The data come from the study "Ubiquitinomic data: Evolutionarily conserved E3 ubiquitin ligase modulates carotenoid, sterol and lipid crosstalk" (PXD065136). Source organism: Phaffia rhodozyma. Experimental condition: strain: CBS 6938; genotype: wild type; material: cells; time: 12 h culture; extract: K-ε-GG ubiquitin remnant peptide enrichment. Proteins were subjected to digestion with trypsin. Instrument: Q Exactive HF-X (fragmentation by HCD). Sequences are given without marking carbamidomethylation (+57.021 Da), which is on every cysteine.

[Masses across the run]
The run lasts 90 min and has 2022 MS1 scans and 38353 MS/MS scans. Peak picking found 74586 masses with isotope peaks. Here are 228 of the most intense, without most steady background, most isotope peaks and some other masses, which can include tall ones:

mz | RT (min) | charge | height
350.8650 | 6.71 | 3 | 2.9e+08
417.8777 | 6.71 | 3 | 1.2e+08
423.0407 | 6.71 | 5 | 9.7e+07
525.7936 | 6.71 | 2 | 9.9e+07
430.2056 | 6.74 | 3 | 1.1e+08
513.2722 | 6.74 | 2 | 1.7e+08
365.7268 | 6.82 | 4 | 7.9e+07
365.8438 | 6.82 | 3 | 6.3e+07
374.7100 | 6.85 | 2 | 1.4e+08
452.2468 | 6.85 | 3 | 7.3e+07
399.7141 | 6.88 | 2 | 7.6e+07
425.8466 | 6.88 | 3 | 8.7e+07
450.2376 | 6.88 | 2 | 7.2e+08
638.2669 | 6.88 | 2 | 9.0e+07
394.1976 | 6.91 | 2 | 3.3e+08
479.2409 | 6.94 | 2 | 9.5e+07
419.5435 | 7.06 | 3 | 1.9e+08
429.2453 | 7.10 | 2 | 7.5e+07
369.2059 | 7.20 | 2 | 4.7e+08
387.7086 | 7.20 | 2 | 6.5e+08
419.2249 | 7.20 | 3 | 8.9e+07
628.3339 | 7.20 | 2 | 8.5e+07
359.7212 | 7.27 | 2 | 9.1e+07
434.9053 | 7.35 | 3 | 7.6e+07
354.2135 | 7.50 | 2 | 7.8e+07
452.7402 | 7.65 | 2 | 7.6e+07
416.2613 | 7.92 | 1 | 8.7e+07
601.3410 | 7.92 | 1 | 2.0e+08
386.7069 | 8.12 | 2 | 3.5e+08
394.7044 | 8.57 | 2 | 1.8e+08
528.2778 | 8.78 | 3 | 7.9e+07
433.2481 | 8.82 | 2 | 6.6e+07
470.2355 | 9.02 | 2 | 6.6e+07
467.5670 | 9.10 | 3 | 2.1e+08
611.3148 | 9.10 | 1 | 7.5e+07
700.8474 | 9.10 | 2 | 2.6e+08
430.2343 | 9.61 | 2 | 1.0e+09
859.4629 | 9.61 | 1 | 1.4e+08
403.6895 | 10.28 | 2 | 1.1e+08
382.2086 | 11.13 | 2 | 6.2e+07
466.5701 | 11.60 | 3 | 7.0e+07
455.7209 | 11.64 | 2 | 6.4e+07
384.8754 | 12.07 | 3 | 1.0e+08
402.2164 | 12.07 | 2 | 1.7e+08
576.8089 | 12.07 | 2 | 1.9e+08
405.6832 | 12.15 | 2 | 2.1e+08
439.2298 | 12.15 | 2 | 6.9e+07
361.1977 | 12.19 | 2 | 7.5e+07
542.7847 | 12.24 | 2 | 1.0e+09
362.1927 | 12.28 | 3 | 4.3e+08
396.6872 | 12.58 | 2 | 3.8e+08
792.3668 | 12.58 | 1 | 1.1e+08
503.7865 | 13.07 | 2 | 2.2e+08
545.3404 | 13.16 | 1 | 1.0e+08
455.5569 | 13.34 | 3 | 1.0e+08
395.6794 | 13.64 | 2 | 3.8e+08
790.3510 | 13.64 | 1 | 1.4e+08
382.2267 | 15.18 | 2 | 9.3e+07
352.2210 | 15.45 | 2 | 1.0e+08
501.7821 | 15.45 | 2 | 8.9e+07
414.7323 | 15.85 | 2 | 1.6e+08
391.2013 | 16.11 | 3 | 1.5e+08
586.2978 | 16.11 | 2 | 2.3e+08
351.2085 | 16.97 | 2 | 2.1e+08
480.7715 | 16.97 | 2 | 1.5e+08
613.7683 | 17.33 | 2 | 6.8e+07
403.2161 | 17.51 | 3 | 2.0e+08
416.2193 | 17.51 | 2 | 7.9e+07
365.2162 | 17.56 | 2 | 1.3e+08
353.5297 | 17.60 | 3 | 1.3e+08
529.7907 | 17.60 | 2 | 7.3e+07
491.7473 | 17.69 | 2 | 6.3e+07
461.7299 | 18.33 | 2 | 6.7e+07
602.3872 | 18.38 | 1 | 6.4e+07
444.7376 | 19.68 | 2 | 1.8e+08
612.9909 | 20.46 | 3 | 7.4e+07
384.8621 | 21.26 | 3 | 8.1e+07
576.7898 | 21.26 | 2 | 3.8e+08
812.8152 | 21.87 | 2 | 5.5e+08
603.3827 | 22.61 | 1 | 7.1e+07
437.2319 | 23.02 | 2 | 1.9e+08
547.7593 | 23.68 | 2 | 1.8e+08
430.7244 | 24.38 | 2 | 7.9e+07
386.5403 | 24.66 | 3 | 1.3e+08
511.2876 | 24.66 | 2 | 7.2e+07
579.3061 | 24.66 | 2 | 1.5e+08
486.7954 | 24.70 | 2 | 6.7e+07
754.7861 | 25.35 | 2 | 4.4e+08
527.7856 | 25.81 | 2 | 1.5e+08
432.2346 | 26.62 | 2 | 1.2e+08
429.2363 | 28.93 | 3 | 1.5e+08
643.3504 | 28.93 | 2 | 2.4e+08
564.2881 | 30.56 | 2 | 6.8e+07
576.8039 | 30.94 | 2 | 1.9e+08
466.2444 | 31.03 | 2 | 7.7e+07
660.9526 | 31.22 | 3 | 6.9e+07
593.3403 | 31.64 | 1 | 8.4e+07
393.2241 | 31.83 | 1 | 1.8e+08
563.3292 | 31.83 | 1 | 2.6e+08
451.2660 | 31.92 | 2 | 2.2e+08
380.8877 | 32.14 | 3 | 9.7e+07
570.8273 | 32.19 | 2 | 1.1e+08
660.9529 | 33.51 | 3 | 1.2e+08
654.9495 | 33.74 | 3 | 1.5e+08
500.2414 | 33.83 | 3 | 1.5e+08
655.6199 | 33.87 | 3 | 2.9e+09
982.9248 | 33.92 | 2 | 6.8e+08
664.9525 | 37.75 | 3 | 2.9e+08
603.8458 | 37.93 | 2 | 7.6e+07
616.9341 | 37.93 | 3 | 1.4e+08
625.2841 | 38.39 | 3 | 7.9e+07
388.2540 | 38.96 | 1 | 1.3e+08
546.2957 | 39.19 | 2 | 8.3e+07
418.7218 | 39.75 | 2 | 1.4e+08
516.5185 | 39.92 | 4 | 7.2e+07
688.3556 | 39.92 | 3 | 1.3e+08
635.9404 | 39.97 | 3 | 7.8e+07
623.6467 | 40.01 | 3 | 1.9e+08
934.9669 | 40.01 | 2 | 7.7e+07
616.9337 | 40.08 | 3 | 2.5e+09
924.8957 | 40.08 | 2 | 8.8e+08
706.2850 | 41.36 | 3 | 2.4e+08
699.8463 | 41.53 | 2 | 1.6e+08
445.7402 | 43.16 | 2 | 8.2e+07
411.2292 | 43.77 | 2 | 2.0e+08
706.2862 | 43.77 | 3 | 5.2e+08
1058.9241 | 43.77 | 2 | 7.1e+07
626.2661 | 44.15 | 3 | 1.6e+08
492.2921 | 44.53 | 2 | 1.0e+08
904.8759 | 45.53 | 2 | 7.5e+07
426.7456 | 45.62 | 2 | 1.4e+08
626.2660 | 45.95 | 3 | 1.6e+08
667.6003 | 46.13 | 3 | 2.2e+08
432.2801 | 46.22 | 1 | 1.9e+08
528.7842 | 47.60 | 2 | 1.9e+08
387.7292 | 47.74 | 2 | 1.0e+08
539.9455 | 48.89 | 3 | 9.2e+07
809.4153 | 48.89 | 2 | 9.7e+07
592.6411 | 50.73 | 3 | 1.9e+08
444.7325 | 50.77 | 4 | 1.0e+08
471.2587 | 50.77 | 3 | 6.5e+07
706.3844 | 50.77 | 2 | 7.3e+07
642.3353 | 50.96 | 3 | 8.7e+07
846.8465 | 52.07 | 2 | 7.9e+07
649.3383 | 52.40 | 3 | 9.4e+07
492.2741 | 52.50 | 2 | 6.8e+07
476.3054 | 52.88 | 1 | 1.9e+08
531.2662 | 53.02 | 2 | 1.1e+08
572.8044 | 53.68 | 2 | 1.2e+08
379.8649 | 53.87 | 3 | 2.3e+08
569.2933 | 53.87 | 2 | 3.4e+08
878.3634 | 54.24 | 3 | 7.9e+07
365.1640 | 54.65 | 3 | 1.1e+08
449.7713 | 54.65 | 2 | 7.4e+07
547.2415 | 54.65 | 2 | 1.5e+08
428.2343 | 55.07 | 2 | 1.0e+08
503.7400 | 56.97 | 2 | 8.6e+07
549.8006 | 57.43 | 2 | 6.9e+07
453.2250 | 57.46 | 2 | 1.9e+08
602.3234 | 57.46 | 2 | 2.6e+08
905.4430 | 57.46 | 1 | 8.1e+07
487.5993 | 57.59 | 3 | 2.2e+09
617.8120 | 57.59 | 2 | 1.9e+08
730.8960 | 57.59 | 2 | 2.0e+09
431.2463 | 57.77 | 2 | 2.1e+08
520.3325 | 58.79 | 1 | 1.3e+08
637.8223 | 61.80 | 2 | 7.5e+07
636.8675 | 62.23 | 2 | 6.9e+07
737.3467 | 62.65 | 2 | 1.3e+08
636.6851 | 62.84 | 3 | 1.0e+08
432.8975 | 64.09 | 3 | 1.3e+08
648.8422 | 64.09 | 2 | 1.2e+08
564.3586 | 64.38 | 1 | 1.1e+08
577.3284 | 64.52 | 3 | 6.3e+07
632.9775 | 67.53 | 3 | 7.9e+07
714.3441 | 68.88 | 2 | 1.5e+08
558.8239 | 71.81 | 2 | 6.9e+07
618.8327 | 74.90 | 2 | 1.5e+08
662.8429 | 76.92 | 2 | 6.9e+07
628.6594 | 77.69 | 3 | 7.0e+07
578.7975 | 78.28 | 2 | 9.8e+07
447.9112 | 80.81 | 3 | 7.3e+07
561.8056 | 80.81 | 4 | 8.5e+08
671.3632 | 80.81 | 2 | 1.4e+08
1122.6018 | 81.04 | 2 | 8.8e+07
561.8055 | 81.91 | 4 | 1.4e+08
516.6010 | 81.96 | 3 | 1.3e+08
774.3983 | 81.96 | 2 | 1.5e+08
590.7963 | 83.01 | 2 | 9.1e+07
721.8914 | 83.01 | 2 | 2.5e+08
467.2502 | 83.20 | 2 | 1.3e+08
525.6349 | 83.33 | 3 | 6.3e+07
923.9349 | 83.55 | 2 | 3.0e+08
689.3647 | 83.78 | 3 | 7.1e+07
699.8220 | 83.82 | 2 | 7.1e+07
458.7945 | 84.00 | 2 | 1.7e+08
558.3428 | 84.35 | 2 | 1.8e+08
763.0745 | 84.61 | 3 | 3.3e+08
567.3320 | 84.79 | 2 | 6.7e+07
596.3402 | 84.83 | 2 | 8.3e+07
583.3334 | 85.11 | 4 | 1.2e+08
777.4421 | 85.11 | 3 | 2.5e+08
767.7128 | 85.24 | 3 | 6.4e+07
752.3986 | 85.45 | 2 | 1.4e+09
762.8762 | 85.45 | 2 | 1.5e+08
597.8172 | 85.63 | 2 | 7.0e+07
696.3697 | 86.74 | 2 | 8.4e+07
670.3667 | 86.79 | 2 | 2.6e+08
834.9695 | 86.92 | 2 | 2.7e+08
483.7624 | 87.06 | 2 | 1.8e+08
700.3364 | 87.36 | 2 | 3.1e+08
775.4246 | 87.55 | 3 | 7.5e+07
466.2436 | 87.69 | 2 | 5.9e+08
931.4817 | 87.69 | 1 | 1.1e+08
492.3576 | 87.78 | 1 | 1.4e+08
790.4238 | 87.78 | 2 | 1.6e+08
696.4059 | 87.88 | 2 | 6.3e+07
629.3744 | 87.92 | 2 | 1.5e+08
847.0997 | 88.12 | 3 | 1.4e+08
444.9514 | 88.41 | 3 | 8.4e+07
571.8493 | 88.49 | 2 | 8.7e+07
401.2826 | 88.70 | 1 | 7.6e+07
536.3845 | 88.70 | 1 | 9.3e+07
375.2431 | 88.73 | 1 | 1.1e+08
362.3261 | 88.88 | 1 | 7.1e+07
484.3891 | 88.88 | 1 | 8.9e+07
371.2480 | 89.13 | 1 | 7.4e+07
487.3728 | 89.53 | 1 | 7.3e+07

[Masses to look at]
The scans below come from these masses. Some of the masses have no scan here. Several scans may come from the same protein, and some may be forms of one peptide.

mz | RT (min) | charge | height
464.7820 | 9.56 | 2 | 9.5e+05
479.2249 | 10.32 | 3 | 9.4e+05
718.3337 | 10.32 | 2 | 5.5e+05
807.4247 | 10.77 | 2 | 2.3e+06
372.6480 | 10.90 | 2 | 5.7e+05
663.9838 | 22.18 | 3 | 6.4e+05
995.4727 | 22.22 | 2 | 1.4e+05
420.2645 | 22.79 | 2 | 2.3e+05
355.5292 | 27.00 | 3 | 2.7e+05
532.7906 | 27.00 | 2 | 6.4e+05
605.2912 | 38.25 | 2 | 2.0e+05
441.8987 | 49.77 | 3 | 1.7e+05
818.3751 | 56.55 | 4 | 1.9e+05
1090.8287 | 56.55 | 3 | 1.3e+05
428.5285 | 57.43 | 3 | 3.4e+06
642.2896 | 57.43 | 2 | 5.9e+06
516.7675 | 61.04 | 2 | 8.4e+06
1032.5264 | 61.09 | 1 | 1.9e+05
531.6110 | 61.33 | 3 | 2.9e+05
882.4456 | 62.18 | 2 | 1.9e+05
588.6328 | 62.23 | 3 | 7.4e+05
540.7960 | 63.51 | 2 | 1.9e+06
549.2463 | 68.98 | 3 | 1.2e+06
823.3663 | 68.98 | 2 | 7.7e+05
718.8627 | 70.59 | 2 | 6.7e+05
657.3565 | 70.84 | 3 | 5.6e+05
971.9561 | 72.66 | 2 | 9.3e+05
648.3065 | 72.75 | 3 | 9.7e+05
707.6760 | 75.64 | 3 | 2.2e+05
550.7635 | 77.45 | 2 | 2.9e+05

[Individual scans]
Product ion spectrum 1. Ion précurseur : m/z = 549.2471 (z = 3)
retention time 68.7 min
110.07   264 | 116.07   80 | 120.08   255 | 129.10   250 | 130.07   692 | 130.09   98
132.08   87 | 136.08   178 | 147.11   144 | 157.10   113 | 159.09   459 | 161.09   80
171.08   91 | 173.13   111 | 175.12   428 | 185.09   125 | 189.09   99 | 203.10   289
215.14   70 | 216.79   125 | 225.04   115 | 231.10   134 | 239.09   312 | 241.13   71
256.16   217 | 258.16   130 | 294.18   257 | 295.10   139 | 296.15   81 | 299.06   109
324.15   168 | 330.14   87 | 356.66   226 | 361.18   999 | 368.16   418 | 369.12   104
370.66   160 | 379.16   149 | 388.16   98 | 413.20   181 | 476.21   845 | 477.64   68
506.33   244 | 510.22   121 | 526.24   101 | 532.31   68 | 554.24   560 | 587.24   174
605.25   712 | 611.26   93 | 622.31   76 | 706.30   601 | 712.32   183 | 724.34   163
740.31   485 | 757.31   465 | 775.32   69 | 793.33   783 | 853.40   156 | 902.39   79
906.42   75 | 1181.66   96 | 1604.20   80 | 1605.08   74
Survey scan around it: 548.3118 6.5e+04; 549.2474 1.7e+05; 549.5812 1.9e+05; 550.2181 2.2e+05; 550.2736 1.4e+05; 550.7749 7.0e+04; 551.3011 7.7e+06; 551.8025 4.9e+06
Identified fragments: y1 at 175.12, y3 at 361.18, y4 at 476.21, y5 at 605.25, y6 at 706.30, y7 at 793.33, y8 at 906.42, b2 at 231.10, b3 at 368.16, b4 at 554.24, b5 at 740.31, b5++ at 370.66, b6 at 853.40, y5-H2O at 587.24, y7-H2O at 775.32, y7-H2O++ at 388.16, a2 at 203.10, a4 at 526.24, a5 at 712.32, internal-ST-CO at 161.09, internal-ST-H2O at 171.08, internal-ST at 189.09, internal-HW-CO at 296.15, internal-HW at 324.15, internal-HWW at 510.22, H immonium at 110.07, W immonium at 159.09
Ranking:
  TEHWWLSTEDGER	0.99
From: RNA polymerase, subunit L (A0A0F7SWW8, Phaffia rhodozyma)

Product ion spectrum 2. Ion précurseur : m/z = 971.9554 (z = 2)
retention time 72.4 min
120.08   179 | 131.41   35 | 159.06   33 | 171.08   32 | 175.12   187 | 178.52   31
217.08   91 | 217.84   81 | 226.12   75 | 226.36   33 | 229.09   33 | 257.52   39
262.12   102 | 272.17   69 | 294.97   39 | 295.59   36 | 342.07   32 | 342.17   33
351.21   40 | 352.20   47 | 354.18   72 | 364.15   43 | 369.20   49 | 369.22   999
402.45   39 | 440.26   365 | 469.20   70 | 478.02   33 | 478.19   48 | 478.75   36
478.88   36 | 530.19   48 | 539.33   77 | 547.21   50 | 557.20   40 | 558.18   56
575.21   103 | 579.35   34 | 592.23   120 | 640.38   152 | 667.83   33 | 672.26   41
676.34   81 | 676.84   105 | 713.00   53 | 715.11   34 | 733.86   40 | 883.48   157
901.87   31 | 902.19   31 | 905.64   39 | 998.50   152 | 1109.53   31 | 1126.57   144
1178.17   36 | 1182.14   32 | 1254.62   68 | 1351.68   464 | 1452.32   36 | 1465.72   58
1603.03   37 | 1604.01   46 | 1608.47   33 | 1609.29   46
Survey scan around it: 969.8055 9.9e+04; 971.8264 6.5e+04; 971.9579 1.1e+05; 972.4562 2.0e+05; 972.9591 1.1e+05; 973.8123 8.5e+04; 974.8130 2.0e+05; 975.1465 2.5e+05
Identified fragments: y1 at 175.12, y2 at 272.17, y3 at 369.22, y4 at 440.26, y5 at 539.33, y6 at 640.38, y8 at 883.48, y9 at 998.50, y10 at 1126.57, y11 at 1254.62, y12 at 1351.68, y12++ at 676.34, y13 at 1465.72, b2 at 217.08, b3 at 364.15, b4 at 478.19, b5 at 592.23, y3-H2O at 351.21, y3-NH3 at 352.20, y10-NH3 at 1109.53, y12-NH3++ at 667.83, b5-NH3 at 575.21, b6-NH3 at 672.26, internal-PQ at 226.12, internal-NN at 229.09, internal-FN at 262.12, internal-PQQ at 354.18, internal-PQQD at 469.20, F immonium at 120.08, y12++ iso1 at 676.84
Ranking:
  TDFNNPQQDGWTVAPPR	0.99
From: Translation initiation factor 4F, ribosome/mRNA-bridging subunit (EIF-4G) (A0A0F7SGR1, Phaffia rhodozyma)

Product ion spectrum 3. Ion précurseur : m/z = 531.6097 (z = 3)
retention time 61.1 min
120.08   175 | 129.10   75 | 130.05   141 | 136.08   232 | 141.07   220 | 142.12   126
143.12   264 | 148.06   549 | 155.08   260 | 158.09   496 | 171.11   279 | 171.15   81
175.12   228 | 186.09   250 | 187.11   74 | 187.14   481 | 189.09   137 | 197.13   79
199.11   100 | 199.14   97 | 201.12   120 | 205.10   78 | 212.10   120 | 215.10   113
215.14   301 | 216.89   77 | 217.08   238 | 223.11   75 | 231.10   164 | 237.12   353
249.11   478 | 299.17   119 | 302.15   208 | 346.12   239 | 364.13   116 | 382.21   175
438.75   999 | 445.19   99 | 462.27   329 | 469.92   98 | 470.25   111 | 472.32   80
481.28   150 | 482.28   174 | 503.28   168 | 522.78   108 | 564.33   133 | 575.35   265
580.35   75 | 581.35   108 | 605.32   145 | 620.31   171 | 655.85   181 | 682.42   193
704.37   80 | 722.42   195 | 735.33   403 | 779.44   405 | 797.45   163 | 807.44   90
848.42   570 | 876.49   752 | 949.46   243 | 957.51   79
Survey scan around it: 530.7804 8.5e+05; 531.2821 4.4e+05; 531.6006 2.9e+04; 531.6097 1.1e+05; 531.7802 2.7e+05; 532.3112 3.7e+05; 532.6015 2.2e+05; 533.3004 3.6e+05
Identified fragments: y1 at 175.12, y4 at 564.33, y7 at 807.44, y9++ at 503.28, y11++ at 605.32, y12++ at 655.85, y13++ at 704.37, y13+++ at 469.92, b3 at 186.09, y10-H2O++ at 522.78, a3 at 158.09, F immonium at 120.08, y13+++ iso1 at 470.25
Ranking:
  GGAPTFGPTGSVFNKR	0.90
From: Translation initiation factor 4F, ribosome/mRNA-bridging subunit (EIF-4G) (A0A0F7SGR1, Phaffia rhodozyma)

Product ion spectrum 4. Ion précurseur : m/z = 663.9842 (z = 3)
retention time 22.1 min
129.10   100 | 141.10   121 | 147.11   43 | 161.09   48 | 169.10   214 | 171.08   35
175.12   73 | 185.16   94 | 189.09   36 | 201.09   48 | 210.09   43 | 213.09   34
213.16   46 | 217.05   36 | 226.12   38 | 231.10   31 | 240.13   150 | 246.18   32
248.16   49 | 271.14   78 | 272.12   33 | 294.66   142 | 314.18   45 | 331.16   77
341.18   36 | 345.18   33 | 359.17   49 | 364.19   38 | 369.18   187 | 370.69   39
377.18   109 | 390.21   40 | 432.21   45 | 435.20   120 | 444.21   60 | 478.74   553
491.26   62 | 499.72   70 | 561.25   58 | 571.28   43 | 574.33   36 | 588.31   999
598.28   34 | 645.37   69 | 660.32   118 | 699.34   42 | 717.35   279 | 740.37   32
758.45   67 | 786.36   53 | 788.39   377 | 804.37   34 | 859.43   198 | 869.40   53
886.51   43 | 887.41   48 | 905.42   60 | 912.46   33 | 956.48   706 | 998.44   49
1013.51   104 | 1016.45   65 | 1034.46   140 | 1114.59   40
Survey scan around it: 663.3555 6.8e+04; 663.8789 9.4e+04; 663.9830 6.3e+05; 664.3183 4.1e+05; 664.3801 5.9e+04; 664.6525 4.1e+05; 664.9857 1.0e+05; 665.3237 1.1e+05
Identified fragments: y1 at 175.12, y3 at 390.21, y4 at 491.26, y5 at 588.31, y5++ at 294.66, y7 at 788.39, y8 at 859.43, y9 at 956.48, y9++ at 478.74, b2 at 189.09, b4 at 432.21, b5 at 561.25, b6 at 660.32, b7++ at 359.17, b8 at 804.37, b9 at 905.42, b10 at 1034.46, y5-NH3 at 571.28, b2-H2O at 171.08, b5-H2O++ at 272.12, b7-H2O at 699.34, b8-H2O at 786.36, b9-H2O at 887.41, b9-H2O++ at 444.21, b10-H2O at 1016.45, a2 at 161.09, internal-PA-CO at 141.10, internal-PA at 169.10, internal-AE at 201.09, internal-TE-H2O at 213.09, internal-TE at 231.10, internal-PAA at 240.13, internal-SKD at 331.16, internal-VGST at 345.18, internal-EPAA at 369.18
Ranking:
  TSKDEVGSTEPAAEPTSQR	0.99
From: Translation initiation factor 4F, ribosome/mRNA-bridging subunit (EIF-4G) (A0A0F7SGR1, Phaffia rhodozyma)

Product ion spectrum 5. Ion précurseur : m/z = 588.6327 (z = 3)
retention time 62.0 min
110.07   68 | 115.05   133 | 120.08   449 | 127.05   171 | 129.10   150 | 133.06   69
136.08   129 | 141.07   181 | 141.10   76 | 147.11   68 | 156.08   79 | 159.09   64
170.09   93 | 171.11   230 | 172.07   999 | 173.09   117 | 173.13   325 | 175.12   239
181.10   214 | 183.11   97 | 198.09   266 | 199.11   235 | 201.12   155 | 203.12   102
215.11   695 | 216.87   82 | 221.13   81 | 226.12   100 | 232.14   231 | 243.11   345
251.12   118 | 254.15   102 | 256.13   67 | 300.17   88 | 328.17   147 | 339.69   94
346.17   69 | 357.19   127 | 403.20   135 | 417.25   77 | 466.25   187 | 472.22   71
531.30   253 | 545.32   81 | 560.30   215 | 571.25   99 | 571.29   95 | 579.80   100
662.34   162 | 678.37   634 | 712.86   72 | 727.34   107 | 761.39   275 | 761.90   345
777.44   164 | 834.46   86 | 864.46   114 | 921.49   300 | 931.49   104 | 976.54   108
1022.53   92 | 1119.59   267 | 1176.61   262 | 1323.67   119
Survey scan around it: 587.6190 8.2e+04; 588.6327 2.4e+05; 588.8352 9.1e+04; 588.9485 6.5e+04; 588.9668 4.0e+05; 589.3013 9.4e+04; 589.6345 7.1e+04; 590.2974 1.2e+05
Identified fragments: y1 at 175.12, y2 at 417.25, y3 at 531.30, y4 at 678.37, y4++ at 339.69, y5 at 777.44, y6 at 864.46, y7 at 921.49, y8 at 1022.53, y9 at 1119.59, y9++ at 560.30, y10 at 1176.61, y11 at 1323.67, y11++ at 662.34, y13++ at 761.39, b2 at 115.05, b3 at 172.07, b4 at 243.11, y10-H2O++ at 579.80, a4 at 215.11, internal-PT-CO at 171.11, internal-PT-H2O at 181.10, internal-PT at 199.11, internal-GAP at 226.12, internal-GPT at 256.13, internal-PTF-H2O at 328.17, internal-PTF at 346.17, internal-PTFG at 403.20, F immonium at 120.08, y13++ iso1 at 761.90
Ranking:
  GGGAPTFGPTGSVFNK(gg)R	0.99
From: Translation initiation factor 4F, ribosome/mRNA-bridging subunit (EIF-4G) (A0A0F7SGR1, Phaffia rhodozyma)

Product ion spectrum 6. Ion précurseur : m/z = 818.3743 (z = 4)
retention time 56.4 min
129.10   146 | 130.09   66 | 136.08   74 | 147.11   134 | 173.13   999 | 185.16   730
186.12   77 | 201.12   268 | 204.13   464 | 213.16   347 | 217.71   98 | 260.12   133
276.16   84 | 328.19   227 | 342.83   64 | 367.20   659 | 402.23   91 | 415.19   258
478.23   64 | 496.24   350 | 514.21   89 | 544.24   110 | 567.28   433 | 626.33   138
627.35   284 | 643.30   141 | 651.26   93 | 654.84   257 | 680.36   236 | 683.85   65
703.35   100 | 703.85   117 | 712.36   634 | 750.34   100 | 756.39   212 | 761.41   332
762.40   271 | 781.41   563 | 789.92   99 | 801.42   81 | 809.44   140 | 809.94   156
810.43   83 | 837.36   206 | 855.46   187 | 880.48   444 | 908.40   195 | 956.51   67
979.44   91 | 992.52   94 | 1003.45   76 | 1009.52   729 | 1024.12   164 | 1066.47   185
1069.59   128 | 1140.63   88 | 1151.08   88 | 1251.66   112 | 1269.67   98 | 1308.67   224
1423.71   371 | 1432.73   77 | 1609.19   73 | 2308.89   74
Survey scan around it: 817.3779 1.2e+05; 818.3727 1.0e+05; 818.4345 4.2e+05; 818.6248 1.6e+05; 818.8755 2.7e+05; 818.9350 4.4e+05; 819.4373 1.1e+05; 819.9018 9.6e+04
Identified fragments: y1 at 147.11, y2 at 276.16, y5 at 651.26, y6 at 750.34, y7 at 837.36, y8 at 908.40, y9 at 979.44, y10 at 1066.47, y29+++ at 1024.12, b2 at 201.12, y1-H2O at 129.10, y1-NH3 at 130.09, b5-H2O at 496.24, b6-H2O at 567.28, a2 at 173.13, internal-TSA at 260.12, internal-PTDAE at 514.21
Ranking:
  TVPTDAELSASKEDKDEETSASAASVEMDEK	0.90
From: Translation initiation factor 4F, ribosome/mRNA-bridging subunit (EIF-4G) (A0A0F7SGR1, Phaffia rhodozyma)

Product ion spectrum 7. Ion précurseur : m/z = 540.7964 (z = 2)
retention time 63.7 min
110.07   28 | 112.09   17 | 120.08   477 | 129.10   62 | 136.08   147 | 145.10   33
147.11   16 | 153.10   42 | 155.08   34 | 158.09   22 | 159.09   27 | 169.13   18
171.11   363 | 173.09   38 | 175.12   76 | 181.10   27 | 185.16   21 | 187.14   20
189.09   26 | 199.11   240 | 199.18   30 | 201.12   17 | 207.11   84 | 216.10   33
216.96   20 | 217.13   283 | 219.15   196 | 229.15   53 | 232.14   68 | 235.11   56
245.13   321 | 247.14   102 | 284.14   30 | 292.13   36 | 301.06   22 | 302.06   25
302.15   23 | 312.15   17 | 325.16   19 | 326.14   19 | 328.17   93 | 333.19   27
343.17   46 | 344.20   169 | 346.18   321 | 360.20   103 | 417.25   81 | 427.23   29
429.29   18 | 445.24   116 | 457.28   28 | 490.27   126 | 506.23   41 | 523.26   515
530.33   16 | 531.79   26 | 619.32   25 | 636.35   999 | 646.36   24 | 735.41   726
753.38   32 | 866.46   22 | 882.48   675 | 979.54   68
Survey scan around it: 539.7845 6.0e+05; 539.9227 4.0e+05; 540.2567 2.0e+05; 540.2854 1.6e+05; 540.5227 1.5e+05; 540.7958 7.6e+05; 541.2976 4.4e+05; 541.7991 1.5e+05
Identified fragments: y1 at 175.12, y2 at 232.14, y3 at 360.20, y4 at 523.26, y5 at 636.35, y6 at 735.41, y7 at 882.48, y8 at 979.54, y8++ at 490.27, b2 at 199.11, b3 at 346.18, b4 at 445.24, y1-NH3 at 158.09, y3-NH3 at 343.17, y4-NH3 at 506.23, y5-NH3 at 619.32, b2-H2O at 181.10, b3-H2O at 328.17, b4-H2O at 427.23, a2 at 171.11, a4 at 417.25, precursor-H2O++ at 531.79, internal-PF-CO at 217.13, internal-FV-CO at 219.15, internal-PF at 245.13, internal-FV at 247.14, internal-YQ at 292.13, internal-PFV at 344.20, internal-PFVI at 457.28, R-NH3 immonium at 112.09, F immonium at 120.08, Y immonium at 136.08
Ranking:
  TPFVIYQGR	0.99
From: Aryl-alcohol dehydrogenase (A0A0F7SNS6, Phaffia rhodozyma)

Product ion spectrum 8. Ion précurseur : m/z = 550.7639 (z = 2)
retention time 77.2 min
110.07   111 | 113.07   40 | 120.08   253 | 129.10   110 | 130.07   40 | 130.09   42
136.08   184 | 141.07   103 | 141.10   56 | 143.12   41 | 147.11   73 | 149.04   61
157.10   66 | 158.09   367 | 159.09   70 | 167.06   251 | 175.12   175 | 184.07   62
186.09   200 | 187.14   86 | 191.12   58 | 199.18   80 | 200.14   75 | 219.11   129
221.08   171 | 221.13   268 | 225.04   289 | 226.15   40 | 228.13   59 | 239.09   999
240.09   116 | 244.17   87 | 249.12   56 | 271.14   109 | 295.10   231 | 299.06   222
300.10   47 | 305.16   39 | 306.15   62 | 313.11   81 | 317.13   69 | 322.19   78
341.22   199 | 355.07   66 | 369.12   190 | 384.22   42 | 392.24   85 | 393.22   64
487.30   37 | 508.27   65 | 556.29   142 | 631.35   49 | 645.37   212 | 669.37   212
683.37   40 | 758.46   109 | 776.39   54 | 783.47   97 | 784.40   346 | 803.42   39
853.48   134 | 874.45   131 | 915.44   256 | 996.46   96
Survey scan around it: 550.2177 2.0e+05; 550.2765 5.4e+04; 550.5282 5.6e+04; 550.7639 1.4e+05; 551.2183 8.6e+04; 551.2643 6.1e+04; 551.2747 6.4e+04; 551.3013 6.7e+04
Identified fragments: y1 at 175.12, y3 at 393.22, y4 at 556.29, y5 at 669.37, y6 at 784.40, y7 at 915.44, b2 at 186.09, b3 at 317.13, b3-NH3 at 300.10, a2 at 158.09, F immonium at 120.08, Y immonium at 136.08
Ranking:
  NAMDLYFAR	0.98
From: Translation initiation factor 4F, ribosome/mRNA-bridging subunit (EIF-4G) (A0A0F7SGR1, Phaffia rhodozyma)

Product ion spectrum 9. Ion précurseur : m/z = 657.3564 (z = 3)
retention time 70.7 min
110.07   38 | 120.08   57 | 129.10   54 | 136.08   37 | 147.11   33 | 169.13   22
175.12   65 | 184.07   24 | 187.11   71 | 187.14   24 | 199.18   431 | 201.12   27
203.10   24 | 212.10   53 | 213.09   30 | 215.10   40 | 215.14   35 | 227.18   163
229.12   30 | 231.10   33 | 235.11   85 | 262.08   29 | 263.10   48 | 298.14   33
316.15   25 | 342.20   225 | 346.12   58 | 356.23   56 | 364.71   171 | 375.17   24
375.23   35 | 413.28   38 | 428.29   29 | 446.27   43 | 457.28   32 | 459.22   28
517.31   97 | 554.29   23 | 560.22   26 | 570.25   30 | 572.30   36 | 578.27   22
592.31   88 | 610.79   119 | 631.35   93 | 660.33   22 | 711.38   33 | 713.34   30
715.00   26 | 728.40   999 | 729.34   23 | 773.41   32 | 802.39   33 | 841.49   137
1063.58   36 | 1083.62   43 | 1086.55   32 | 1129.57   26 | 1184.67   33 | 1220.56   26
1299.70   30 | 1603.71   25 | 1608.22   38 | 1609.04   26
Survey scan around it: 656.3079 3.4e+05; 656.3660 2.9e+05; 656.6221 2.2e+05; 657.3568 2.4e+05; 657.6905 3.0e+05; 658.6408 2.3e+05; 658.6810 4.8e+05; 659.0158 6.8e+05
Identified fragments: y1 at 175.12, y3 at 375.23, y4 at 446.27, y5 at 517.31, y6 at 631.35, y7 at 728.40, y7++ at 364.71, y8 at 841.49, y9 at 1083.62, y10 at 1184.67, y11 at 1299.70, b2 at 227.18, b3 at 342.20, b9 at 1129.57, y7-NH3 at 711.38, a2 at 199.18, internal-DV-CO at 187.11, internal-VT at 201.12, internal-TE-CO at 203.10, internal-PN at 212.10, internal-TE-H2O at 213.09, internal-DV at 215.10, internal-LD at 229.12, internal-TE at 231.10, internal-DVT-H2O at 298.14, internal-DVT at 316.15, internal-TED at 346.12, internal-K(gg)I at 356.23, internal-TK(gg)I at 457.28, internal-DTK(gg) at 459.22, internal-PNAATV at 554.29, internal-DTK(gg)I at 572.30
Ranking:
  LLDVTEDTK(gg)IPNAATVR	0.99
From: RNA polymerase, subunit L (A0A0F7SWW8, Phaffia rhodozyma)

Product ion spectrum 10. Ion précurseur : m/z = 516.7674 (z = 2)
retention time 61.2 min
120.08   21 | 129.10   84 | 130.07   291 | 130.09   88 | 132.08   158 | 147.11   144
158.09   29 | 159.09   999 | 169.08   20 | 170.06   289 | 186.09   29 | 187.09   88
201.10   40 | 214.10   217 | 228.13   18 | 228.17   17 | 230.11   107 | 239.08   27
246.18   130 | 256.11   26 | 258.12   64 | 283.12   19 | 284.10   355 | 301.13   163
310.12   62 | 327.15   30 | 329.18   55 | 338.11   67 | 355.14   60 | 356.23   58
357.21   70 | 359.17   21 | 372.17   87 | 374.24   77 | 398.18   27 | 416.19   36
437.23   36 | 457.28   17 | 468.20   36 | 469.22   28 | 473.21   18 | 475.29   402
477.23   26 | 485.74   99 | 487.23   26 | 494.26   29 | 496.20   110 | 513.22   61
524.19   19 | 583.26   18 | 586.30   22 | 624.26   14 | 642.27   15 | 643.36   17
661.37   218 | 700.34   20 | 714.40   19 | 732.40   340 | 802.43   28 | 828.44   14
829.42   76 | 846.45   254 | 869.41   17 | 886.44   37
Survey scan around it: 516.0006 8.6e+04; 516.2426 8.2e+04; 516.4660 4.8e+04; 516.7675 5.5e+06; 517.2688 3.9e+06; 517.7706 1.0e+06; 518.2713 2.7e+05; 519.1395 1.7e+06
Identified fragments: y1 at 147.11, y2 at 246.18, y3 at 374.24, y4 at 475.29, y5 at 661.37, y6 at 732.40, y7 at 846.45, b2 at 301.13, b3 at 372.17, y1-H2O at 129.10, y1-NH3 at 130.09, y2-H2O at 228.17, y3-H2O at 356.23, y3-NH3 at 357.21, y4-H2O at 457.28, y5-H2O at 643.36, y7-H2O at 828.44, y7-NH3 at 829.42, b2-NH3 at 284.10, b3-NH3 at 355.14, b5-NH3 at 642.27, internal-NA-CO at 158.09, internal-NA at 186.09, internal-QV at 228.13, internal-TQ at 230.11, internal-AW at 258.12, internal-TQV at 329.18, internal-AWT at 359.17, internal-WTQ-H2O at 398.18, internal-WTQ at 416.19, internal-NAWT at 473.21, internal-AWTQ at 487.23, W immonium at 159.09
Ranking:
  WNAWTQVK	0.99
From: Acyl-CoA-binding protein (A0A0F7SH47, Phaffia rhodozyma)

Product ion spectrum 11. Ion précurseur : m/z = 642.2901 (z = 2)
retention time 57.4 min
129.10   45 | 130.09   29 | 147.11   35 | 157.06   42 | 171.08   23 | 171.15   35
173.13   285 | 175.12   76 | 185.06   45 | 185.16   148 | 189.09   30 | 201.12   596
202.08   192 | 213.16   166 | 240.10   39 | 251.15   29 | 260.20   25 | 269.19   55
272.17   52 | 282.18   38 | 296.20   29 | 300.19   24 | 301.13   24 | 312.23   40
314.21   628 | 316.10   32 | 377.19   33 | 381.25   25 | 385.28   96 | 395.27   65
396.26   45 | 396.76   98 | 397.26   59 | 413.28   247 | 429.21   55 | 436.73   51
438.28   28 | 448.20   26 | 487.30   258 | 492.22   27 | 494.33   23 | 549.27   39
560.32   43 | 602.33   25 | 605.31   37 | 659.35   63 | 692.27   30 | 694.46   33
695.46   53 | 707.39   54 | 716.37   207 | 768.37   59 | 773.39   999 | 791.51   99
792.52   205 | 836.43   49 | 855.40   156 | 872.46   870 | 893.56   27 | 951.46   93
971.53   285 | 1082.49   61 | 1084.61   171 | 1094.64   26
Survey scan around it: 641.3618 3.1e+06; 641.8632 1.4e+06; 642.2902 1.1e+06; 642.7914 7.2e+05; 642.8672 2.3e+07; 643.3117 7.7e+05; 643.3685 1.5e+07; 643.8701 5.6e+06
Identified fragments: y1 at 147.11, y2 at 260.20, y3 at 397.26, y4 at 560.32, y5 at 707.39, y6 at 836.43, y7 at 951.46, y8 at 1082.49, b2 at 202.08, y1-H2O at 129.10, y1-NH3 at 130.09, b2-NH3 at 185.06, b3-NH3 at 316.10
Ranking:
  SNMDEFYHIK	0.90
From: Translation initiation factor 4F, ribosome/mRNA-bridging subunit (EIF-4G) (A0A0F7SGR1, Phaffia rhodozyma)
Likely interfering peptide: TVLVVGGGDGGVVR, charge 2, m/z 642.87; its peaks: y1 at 175.12, b2 at 201.12, b3 at 314.21, b4 at 413.28, y5 at 487.30, y6 at 602.33, y7 at 659.35, y8 at 716.37, y9 at 773.39, y10 at 872.46, y11 at 971.53, y12 at 1084.61

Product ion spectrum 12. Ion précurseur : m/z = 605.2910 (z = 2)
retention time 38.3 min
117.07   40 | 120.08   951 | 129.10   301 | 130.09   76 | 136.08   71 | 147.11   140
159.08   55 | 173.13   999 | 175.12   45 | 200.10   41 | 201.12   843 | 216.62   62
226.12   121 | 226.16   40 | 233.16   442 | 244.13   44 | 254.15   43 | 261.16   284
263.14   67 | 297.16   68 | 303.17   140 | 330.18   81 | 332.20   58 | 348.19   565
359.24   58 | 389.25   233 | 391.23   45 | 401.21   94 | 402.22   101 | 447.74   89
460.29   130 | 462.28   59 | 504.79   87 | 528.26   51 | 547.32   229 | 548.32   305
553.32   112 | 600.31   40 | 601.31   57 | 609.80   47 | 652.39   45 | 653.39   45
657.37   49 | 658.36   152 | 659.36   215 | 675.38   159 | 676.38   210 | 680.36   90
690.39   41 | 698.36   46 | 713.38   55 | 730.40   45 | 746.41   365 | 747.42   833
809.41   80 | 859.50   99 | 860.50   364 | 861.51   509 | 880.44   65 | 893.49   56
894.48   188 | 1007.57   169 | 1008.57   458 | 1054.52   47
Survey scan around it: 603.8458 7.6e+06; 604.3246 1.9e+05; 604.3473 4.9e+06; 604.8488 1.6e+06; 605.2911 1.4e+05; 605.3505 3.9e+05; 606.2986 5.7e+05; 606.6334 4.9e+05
Identified fragments: y1 at 147.11, y6 at 680.36, y7 at 809.41, y8 at 880.44, b2 at 159.08, y1-H2O at 129.10, y1-NH3 at 130.09, Y immonium at 136.08
Ranking:
  ASGNAEADAYLK	0.90
From: Acyl-CoA-binding protein (A0A0F7SH47, Phaffia rhodozyma)

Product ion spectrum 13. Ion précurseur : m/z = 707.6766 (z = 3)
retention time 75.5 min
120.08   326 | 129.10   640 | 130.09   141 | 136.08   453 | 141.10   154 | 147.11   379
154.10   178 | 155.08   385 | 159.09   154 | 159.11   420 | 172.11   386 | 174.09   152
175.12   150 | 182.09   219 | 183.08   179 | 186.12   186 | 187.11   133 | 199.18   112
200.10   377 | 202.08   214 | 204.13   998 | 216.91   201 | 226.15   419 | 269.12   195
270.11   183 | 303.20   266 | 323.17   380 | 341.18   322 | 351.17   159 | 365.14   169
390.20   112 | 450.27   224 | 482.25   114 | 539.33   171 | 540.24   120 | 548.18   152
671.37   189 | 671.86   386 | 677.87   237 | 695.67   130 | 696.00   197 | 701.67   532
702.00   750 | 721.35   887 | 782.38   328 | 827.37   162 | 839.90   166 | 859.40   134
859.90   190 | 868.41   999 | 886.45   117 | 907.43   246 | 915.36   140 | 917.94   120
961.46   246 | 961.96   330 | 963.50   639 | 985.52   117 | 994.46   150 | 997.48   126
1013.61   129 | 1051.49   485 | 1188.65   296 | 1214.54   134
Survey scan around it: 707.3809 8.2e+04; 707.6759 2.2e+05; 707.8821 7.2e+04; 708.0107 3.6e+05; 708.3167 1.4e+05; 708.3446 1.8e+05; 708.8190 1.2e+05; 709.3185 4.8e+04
Identified fragments: y1 at 147.11, y2 at 204.13, y3 at 303.20, y4 at 450.27, y9 at 963.50, y9++ at 482.25, y11 at 1188.65, y14++ at 782.38, y15++ at 839.90, y16++ at 868.41, y17++ at 917.94, y18++ at 961.46, b2 at 200.10, y1-H2O at 129.10, y1-NH3 at 130.09, y2-H2O at 186.12, y2-NH3 at 187.11, y16-H2O++ at 859.40, y16-NH3++ at 859.90, b2-H2O at 182.09, b2-NH3 at 183.08, b3-H2O at 269.12, b3-NH3 at 270.11, b6-H2O at 540.24, b9-H2O at 915.36, b16-H2O++ at 827.37, a2 at 172.11, precursor-H2O+++ at 701.67, precursor-NH3+++ at 702.00, internal-PG at 155.08, internal-PK at 226.15, F immonium at 120.08, y18++ iso1 at 961.96
Ranking:
  QASVGDCNTPKPGLMDFVGK	0.99
From: Acyl-CoA-binding protein (A0A0F7SH47, Phaffia rhodozyma)
Likely interfering peptide: NSYGSWPSFGEGK, charge 2, m/z 708.32; its peaks: b2 at 202.08, b3 at 365.14, y4 at 390.20, y7 at 721.35, y8 at 907.43, y9 at 994.46, y10 at 1051.49

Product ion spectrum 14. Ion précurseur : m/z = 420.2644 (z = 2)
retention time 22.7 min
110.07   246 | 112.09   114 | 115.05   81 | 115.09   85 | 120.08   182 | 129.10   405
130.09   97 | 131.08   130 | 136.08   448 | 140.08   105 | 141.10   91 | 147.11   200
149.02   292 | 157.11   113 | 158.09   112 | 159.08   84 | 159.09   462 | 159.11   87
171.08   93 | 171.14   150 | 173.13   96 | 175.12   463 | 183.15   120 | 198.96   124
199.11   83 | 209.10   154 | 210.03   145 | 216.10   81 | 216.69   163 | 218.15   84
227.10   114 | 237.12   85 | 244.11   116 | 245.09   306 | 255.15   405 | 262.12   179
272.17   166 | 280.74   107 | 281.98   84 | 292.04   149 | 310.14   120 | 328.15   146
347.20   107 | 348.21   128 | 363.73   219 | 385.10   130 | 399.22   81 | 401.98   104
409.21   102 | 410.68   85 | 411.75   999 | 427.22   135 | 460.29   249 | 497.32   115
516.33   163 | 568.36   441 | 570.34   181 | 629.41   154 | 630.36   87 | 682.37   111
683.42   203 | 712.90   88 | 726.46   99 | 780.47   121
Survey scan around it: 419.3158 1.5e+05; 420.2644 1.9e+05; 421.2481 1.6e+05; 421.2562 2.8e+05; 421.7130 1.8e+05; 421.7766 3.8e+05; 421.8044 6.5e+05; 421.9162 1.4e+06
Identified fragments: y1 at 175.12, y2 at 272.17, y5 at 570.34, y6 at 683.42, b4 at 497.32, b5 at 568.36, y1-H2O at 157.11, y1-NH3 at 158.09, y2-NH3 at 255.15, precursor-NH3++ at 411.75, R-NH3 immonium at 112.09
Ranking:
  RLNLAPR	0.99
From: Translation initiation factor 4F, ribosome/mRNA-bridging subunit (EIF-4G) (A0A0F7SGR1, Phaffia rhodozyma)

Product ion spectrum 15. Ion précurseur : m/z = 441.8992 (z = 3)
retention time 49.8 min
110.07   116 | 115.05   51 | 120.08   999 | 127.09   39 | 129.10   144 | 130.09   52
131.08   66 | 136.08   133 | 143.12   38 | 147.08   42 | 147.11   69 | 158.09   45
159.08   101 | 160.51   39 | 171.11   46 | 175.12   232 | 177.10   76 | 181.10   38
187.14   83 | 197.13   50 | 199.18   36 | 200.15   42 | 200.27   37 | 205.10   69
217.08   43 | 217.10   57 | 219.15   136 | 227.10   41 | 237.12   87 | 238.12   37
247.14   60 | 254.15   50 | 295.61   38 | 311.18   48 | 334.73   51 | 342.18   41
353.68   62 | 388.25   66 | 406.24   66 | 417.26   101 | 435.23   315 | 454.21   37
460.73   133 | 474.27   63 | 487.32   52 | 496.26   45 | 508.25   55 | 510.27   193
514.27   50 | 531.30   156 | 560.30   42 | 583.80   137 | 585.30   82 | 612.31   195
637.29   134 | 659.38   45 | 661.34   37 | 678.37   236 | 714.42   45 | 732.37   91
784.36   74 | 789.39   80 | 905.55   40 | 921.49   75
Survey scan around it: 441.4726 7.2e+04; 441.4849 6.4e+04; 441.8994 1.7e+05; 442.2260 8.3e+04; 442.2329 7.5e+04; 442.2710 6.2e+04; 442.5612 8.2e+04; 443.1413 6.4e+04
Compared with scan 5, the neutral mass is about 440.20 Da lighter. Shared peaks include that scan's y1, y2, y3, y4, y7 and y9++.
Identified fragments: y1 at 175.12, y2 at 417.26, y3 at 531.30, y4 at 678.37, y7 at 921.49, y9++ at 560.30, b2 at 205.10, y1-NH3 at 158.09, y3-NH3 at 514.27, y4-NH3 at 661.34, a2 at 177.10, F immonium at 120.08
Ranking:
  FGPTGSVFNK(gg)R	0.99
From: Translation initiation factor 4F, ribosome/mRNA-bridging subunit (EIF-4G) (A0A0F7SGR1, Phaffia rhodozyma)

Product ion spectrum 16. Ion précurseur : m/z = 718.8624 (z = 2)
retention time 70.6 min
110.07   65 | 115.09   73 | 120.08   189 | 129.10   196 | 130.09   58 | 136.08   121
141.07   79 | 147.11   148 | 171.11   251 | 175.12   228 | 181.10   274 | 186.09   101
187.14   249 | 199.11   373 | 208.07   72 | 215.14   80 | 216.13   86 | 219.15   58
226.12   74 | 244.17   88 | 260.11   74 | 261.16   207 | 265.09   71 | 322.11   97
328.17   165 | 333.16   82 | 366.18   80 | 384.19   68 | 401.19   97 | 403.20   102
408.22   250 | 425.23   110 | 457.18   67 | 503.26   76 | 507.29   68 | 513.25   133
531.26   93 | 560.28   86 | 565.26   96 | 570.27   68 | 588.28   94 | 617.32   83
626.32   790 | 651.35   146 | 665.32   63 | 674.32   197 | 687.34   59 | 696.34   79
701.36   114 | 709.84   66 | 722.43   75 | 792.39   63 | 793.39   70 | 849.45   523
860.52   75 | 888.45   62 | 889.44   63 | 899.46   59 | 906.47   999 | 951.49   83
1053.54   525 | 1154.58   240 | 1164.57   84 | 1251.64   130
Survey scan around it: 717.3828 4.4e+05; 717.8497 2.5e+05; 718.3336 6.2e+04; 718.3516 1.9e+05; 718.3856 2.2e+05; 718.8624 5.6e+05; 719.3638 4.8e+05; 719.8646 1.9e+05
Against scan 3, this peptide measures about 156.10 Da lighter. Shared peaks include scan 3's b3. Shifted by that mass, divided by the ion's charge: scan 3's y4 to 408.22 (y3 here), y7 to 651.35 (y6 here), y9++ to 425.23 (y8++ here), y13++ to 626.32 (y12++ here).
Identified fragments: y1 at 147.11, y2 at 261.16, y3 at 408.22, y4 at 507.29, y6 at 651.35, y8 at 849.45, y8++ at 425.23, y9 at 906.47, y10 at 1053.54, y11 at 1154.58, y12 at 1251.64, y12++ at 626.32, b3 at 186.09, b5 at 384.19, b6 at 531.26, b7 at 588.28, y1-H2O at 129.10, y1-NH3 at 130.09, y9-H2O at 888.45, y9-NH3 at 889.44, y12-H2O++ at 617.32, b5-H2O at 366.18, b6-H2O at 513.25, b7-H2O at 570.27, a6 at 503.26, a7 at 560.28, internal-PT-CO at 171.11, internal-PT-H2O at 181.10, internal-PT at 199.11, internal-GAP at 226.12, internal-PTFG at 403.20, F immonium at 120.08
Ranking:
  GGAPTFGPTGSVFNK	0.99
From: Translation initiation factor 4F, ribosome/mRNA-bridging subunit (EIF-4G) (A0A0F7SGR1, Phaffia rhodozyma)

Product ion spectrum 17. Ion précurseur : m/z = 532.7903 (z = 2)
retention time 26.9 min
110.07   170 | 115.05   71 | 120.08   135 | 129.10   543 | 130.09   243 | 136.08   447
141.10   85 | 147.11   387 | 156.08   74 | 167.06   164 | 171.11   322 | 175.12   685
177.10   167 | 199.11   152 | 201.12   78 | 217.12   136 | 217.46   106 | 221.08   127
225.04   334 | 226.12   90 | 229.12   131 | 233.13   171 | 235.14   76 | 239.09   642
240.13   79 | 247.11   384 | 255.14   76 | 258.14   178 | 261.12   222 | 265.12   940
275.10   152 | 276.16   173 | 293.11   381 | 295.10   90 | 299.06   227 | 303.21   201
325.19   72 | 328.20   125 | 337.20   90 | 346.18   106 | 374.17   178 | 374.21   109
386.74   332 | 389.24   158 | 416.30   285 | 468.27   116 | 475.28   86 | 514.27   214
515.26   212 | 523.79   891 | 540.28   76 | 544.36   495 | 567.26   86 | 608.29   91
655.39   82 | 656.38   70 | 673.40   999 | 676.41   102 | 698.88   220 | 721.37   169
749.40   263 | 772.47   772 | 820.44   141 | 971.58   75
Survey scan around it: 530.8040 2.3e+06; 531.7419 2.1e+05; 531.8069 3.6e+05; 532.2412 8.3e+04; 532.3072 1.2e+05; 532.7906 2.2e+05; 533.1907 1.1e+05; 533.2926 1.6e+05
Identified fragments: y1 at 175.12, y2 at 303.21, y3 at 416.30, y4 at 544.36, y5 at 673.40, y5++ at 337.20, y6 at 772.47, y6++ at 386.74, y7++ at 468.27, b2 at 293.11, y5-H2O at 655.39, y5-NH3 at 656.38, y5-H2O++ at 328.20, b2-H2O at 275.10, b3-H2O at 374.17, a2 at 265.12, precursor-H2O++ at 523.79, internal-VE-CO at 201.12, internal-VE at 229.12, Y immonium at 136.08
Ranking:
  EYVEQLKR	0.99
From: Acyl-CoA-binding protein (A0A0F7SH47, Phaffia rhodozyma)

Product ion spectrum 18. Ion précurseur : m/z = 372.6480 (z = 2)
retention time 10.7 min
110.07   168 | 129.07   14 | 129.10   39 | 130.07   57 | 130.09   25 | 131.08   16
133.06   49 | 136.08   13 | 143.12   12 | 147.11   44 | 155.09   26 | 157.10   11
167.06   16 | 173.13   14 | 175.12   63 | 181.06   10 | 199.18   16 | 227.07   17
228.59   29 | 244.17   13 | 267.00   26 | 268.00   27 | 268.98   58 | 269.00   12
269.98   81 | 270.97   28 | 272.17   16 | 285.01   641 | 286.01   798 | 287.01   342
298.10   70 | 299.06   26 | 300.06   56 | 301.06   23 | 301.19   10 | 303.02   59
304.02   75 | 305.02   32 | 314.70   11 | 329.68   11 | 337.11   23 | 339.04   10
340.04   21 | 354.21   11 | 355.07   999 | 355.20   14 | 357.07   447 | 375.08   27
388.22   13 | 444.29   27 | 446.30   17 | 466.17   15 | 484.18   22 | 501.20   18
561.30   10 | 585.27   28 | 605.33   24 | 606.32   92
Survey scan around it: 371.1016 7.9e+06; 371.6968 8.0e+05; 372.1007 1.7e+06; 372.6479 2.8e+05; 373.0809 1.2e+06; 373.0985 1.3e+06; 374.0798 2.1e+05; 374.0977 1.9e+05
Identified fragments: no ion series assigned
Ranking: no peptide assigned

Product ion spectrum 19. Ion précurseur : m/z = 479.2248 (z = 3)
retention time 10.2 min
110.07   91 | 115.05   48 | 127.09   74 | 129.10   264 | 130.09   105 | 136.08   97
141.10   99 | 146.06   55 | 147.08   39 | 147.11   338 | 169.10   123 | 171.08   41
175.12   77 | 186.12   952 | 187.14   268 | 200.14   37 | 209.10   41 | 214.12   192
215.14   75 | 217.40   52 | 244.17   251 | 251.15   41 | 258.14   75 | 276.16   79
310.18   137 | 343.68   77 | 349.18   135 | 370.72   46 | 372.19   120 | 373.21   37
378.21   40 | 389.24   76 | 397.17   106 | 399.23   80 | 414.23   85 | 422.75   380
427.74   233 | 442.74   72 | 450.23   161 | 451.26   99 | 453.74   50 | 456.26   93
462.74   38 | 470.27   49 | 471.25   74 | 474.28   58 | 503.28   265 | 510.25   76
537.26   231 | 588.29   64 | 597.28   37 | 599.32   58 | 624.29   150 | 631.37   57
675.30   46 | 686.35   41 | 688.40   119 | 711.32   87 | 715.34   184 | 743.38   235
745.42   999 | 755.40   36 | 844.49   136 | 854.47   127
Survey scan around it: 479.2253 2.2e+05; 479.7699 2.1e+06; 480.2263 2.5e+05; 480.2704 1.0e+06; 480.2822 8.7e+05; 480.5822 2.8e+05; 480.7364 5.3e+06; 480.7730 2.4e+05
Identified fragments: y1 at 175.12, y3 at 349.18, y4 at 450.23, y5 at 537.26, y6 at 624.29, y7 at 711.32, b3 at 397.17, b4 at 510.25, b5 at 597.28, H immonium at 110.07
Ranking:
  MQHISQSSSTSSR	0.90
From: Translation initiation factor 4F, ribosome/mRNA-bridging subunit (EIF-4G) (A0A0F7SGR1, Phaffia rhodozyma)

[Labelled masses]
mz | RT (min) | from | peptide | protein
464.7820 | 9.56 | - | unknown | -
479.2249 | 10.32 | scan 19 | MQHISQSSSTSSR | Translation initiation factor 4F, ribosome/mRNA-bridging subunit (EIF-4G) (A0A0F7SGR1)
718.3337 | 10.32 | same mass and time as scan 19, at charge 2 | MQHISQSSSTSSR | Translation initiation factor 4F, ribosome/mRNA-bridging subunit (EIF-4G) (A0A0F7SGR1)
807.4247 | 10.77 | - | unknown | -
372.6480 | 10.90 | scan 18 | unknown | -
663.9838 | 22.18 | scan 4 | TSKDEVGSTEPAAEPTSQR | Translation initiation factor 4F, ribosome/mRNA-bridging subunit (EIF-4G) (A0A0F7SGR1)
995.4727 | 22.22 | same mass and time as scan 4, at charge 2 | TSKDEVGSTEPAAEPTSQR | Translation initiation factor 4F, ribosome/mRNA-bridging subunit (EIF-4G) (A0A0F7SGR1)
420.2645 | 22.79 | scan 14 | RLNLAPR | Translation initiation factor 4F, ribosome/mRNA-bridging subunit (EIF-4G) (A0A0F7SGR1)
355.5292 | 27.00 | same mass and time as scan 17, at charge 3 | EYVEQLKR | Acyl-CoA-binding protein (A0A0F7SH47)
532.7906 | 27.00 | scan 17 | EYVEQLKR | Acyl-CoA-binding protein (A0A0F7SH47)
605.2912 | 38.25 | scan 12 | ASGNAEADAYLK | Acyl-CoA-binding protein (A0A0F7SH47)
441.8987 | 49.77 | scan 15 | FGPTGSVFNK(gg)R | Translation initiation factor 4F, ribosome/mRNA-bridging subunit (EIF-4G) (A0A0F7SGR1)
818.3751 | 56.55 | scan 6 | TVPTDAELSASKEDKDEETSASAASVEMDEK | Translation initiation factor 4F, ribosome/mRNA-bridging subunit (EIF-4G) (A0A0F7SGR1)
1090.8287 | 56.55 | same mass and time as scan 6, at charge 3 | TVPTDAELSASKEDKDEETSASAASVEMDEK | Translation initiation factor 4F, ribosome/mRNA-bridging subunit (EIF-4G) (A0A0F7SGR1)
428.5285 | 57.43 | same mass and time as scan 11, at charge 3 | SNMDEFYHIK | Translation initiation factor 4F, ribosome/mRNA-bridging subunit (EIF-4G) (A0A0F7SGR1)
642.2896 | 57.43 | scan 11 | SNMDEFYHIK | Translation initiation factor 4F, ribosome/mRNA-bridging subunit (EIF-4G) (A0A0F7SGR1)
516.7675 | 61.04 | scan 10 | WNAWTQVK | Acyl-CoA-binding protein (A0A0F7SH47)
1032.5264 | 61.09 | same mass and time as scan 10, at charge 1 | WNAWTQVK | Acyl-CoA-binding protein (A0A0F7SH47)
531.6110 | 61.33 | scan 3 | GGAPTFGPTGSVFNKR | Translation initiation factor 4F, ribosome/mRNA-bridging subunit (EIF-4G) (A0A0F7SGR1)
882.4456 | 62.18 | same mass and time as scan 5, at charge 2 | GGGAPTFGPTGSVFNK(gg)R | Translation initiation factor 4F, ribosome/mRNA-bridging subunit (EIF-4G) (A0A0F7SGR1)
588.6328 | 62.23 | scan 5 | GGGAPTFGPTGSVFNK(gg)R | Translation initiation factor 4F, ribosome/mRNA-bridging subunit (EIF-4G) (A0A0F7SGR1)
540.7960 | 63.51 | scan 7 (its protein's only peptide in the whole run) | TPFVIYQGR | Aryl-alcohol dehydrogenase (A0A0F7SNS6) (rests on one peptide)
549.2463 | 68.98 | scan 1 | TEHWWLSTEDGER | RNA polymerase, subunit L (A0A0F7SWW8)
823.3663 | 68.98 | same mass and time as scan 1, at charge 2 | TEHWWLSTEDGER | RNA polymerase, subunit L (A0A0F7SWW8)
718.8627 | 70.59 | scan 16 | GGAPTFGPTGSVFNK | Translation initiation factor 4F, ribosome/mRNA-bridging subunit (EIF-4G) (A0A0F7SGR1)
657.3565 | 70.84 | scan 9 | LLDVTEDTK(gg)IPNAATVR | RNA polymerase, subunit L (A0A0F7SWW8)
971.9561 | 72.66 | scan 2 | TDFNNPQQDGWTVAPPR | Translation initiation factor 4F, ribosome/mRNA-bridging subunit (EIF-4G) (A0A0F7SGR1)
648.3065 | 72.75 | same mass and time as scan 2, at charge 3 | TDFNNPQQDGWTVAPPR | Translation initiation factor 4F, ribosome/mRNA-bridging subunit (EIF-4G) (A0A0F7SGR1)
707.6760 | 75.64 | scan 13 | QASVGDCNTPKPGLMDFVGK | Acyl-CoA-binding protein (A0A0F7SH47)
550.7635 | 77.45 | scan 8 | NAMDLYFAR | Translation initiation factor 4F, ribosome/mRNA-bridging subunit (EIF-4G) (A0A0F7SGR1)

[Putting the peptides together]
- Scans 1 and 9: 2 peptides of RNA polymerase, subunit L (A0A0F7SWW8, Phaffia rhodozyma). These scans cover residues 15-44 of its 181 residues.
- Scans 2, 3, 4, 5, 6, 8, 11, 14, 15, 16 and 19: 11 peptides of Translation initiation factor 4F, ribosome/mRNA-bridging subunit (EIF-4G) (A0A0F7SGR1, Phaffia rhodozyma). These scans cover residues 1293-1314, 1383-1399, 1417-1433, 1486-1504, 1506-1543 and 1551-1560 of its 1692 residues.
- Scans 10, 12, 13 and 17: 4 peptides of Acyl-CoA-binding protein (A0A0F7SH47, Phaffia rhodozyma). These scans cover residues 38-57, 60-67, 77-84 and 89-100 of its 105 residues.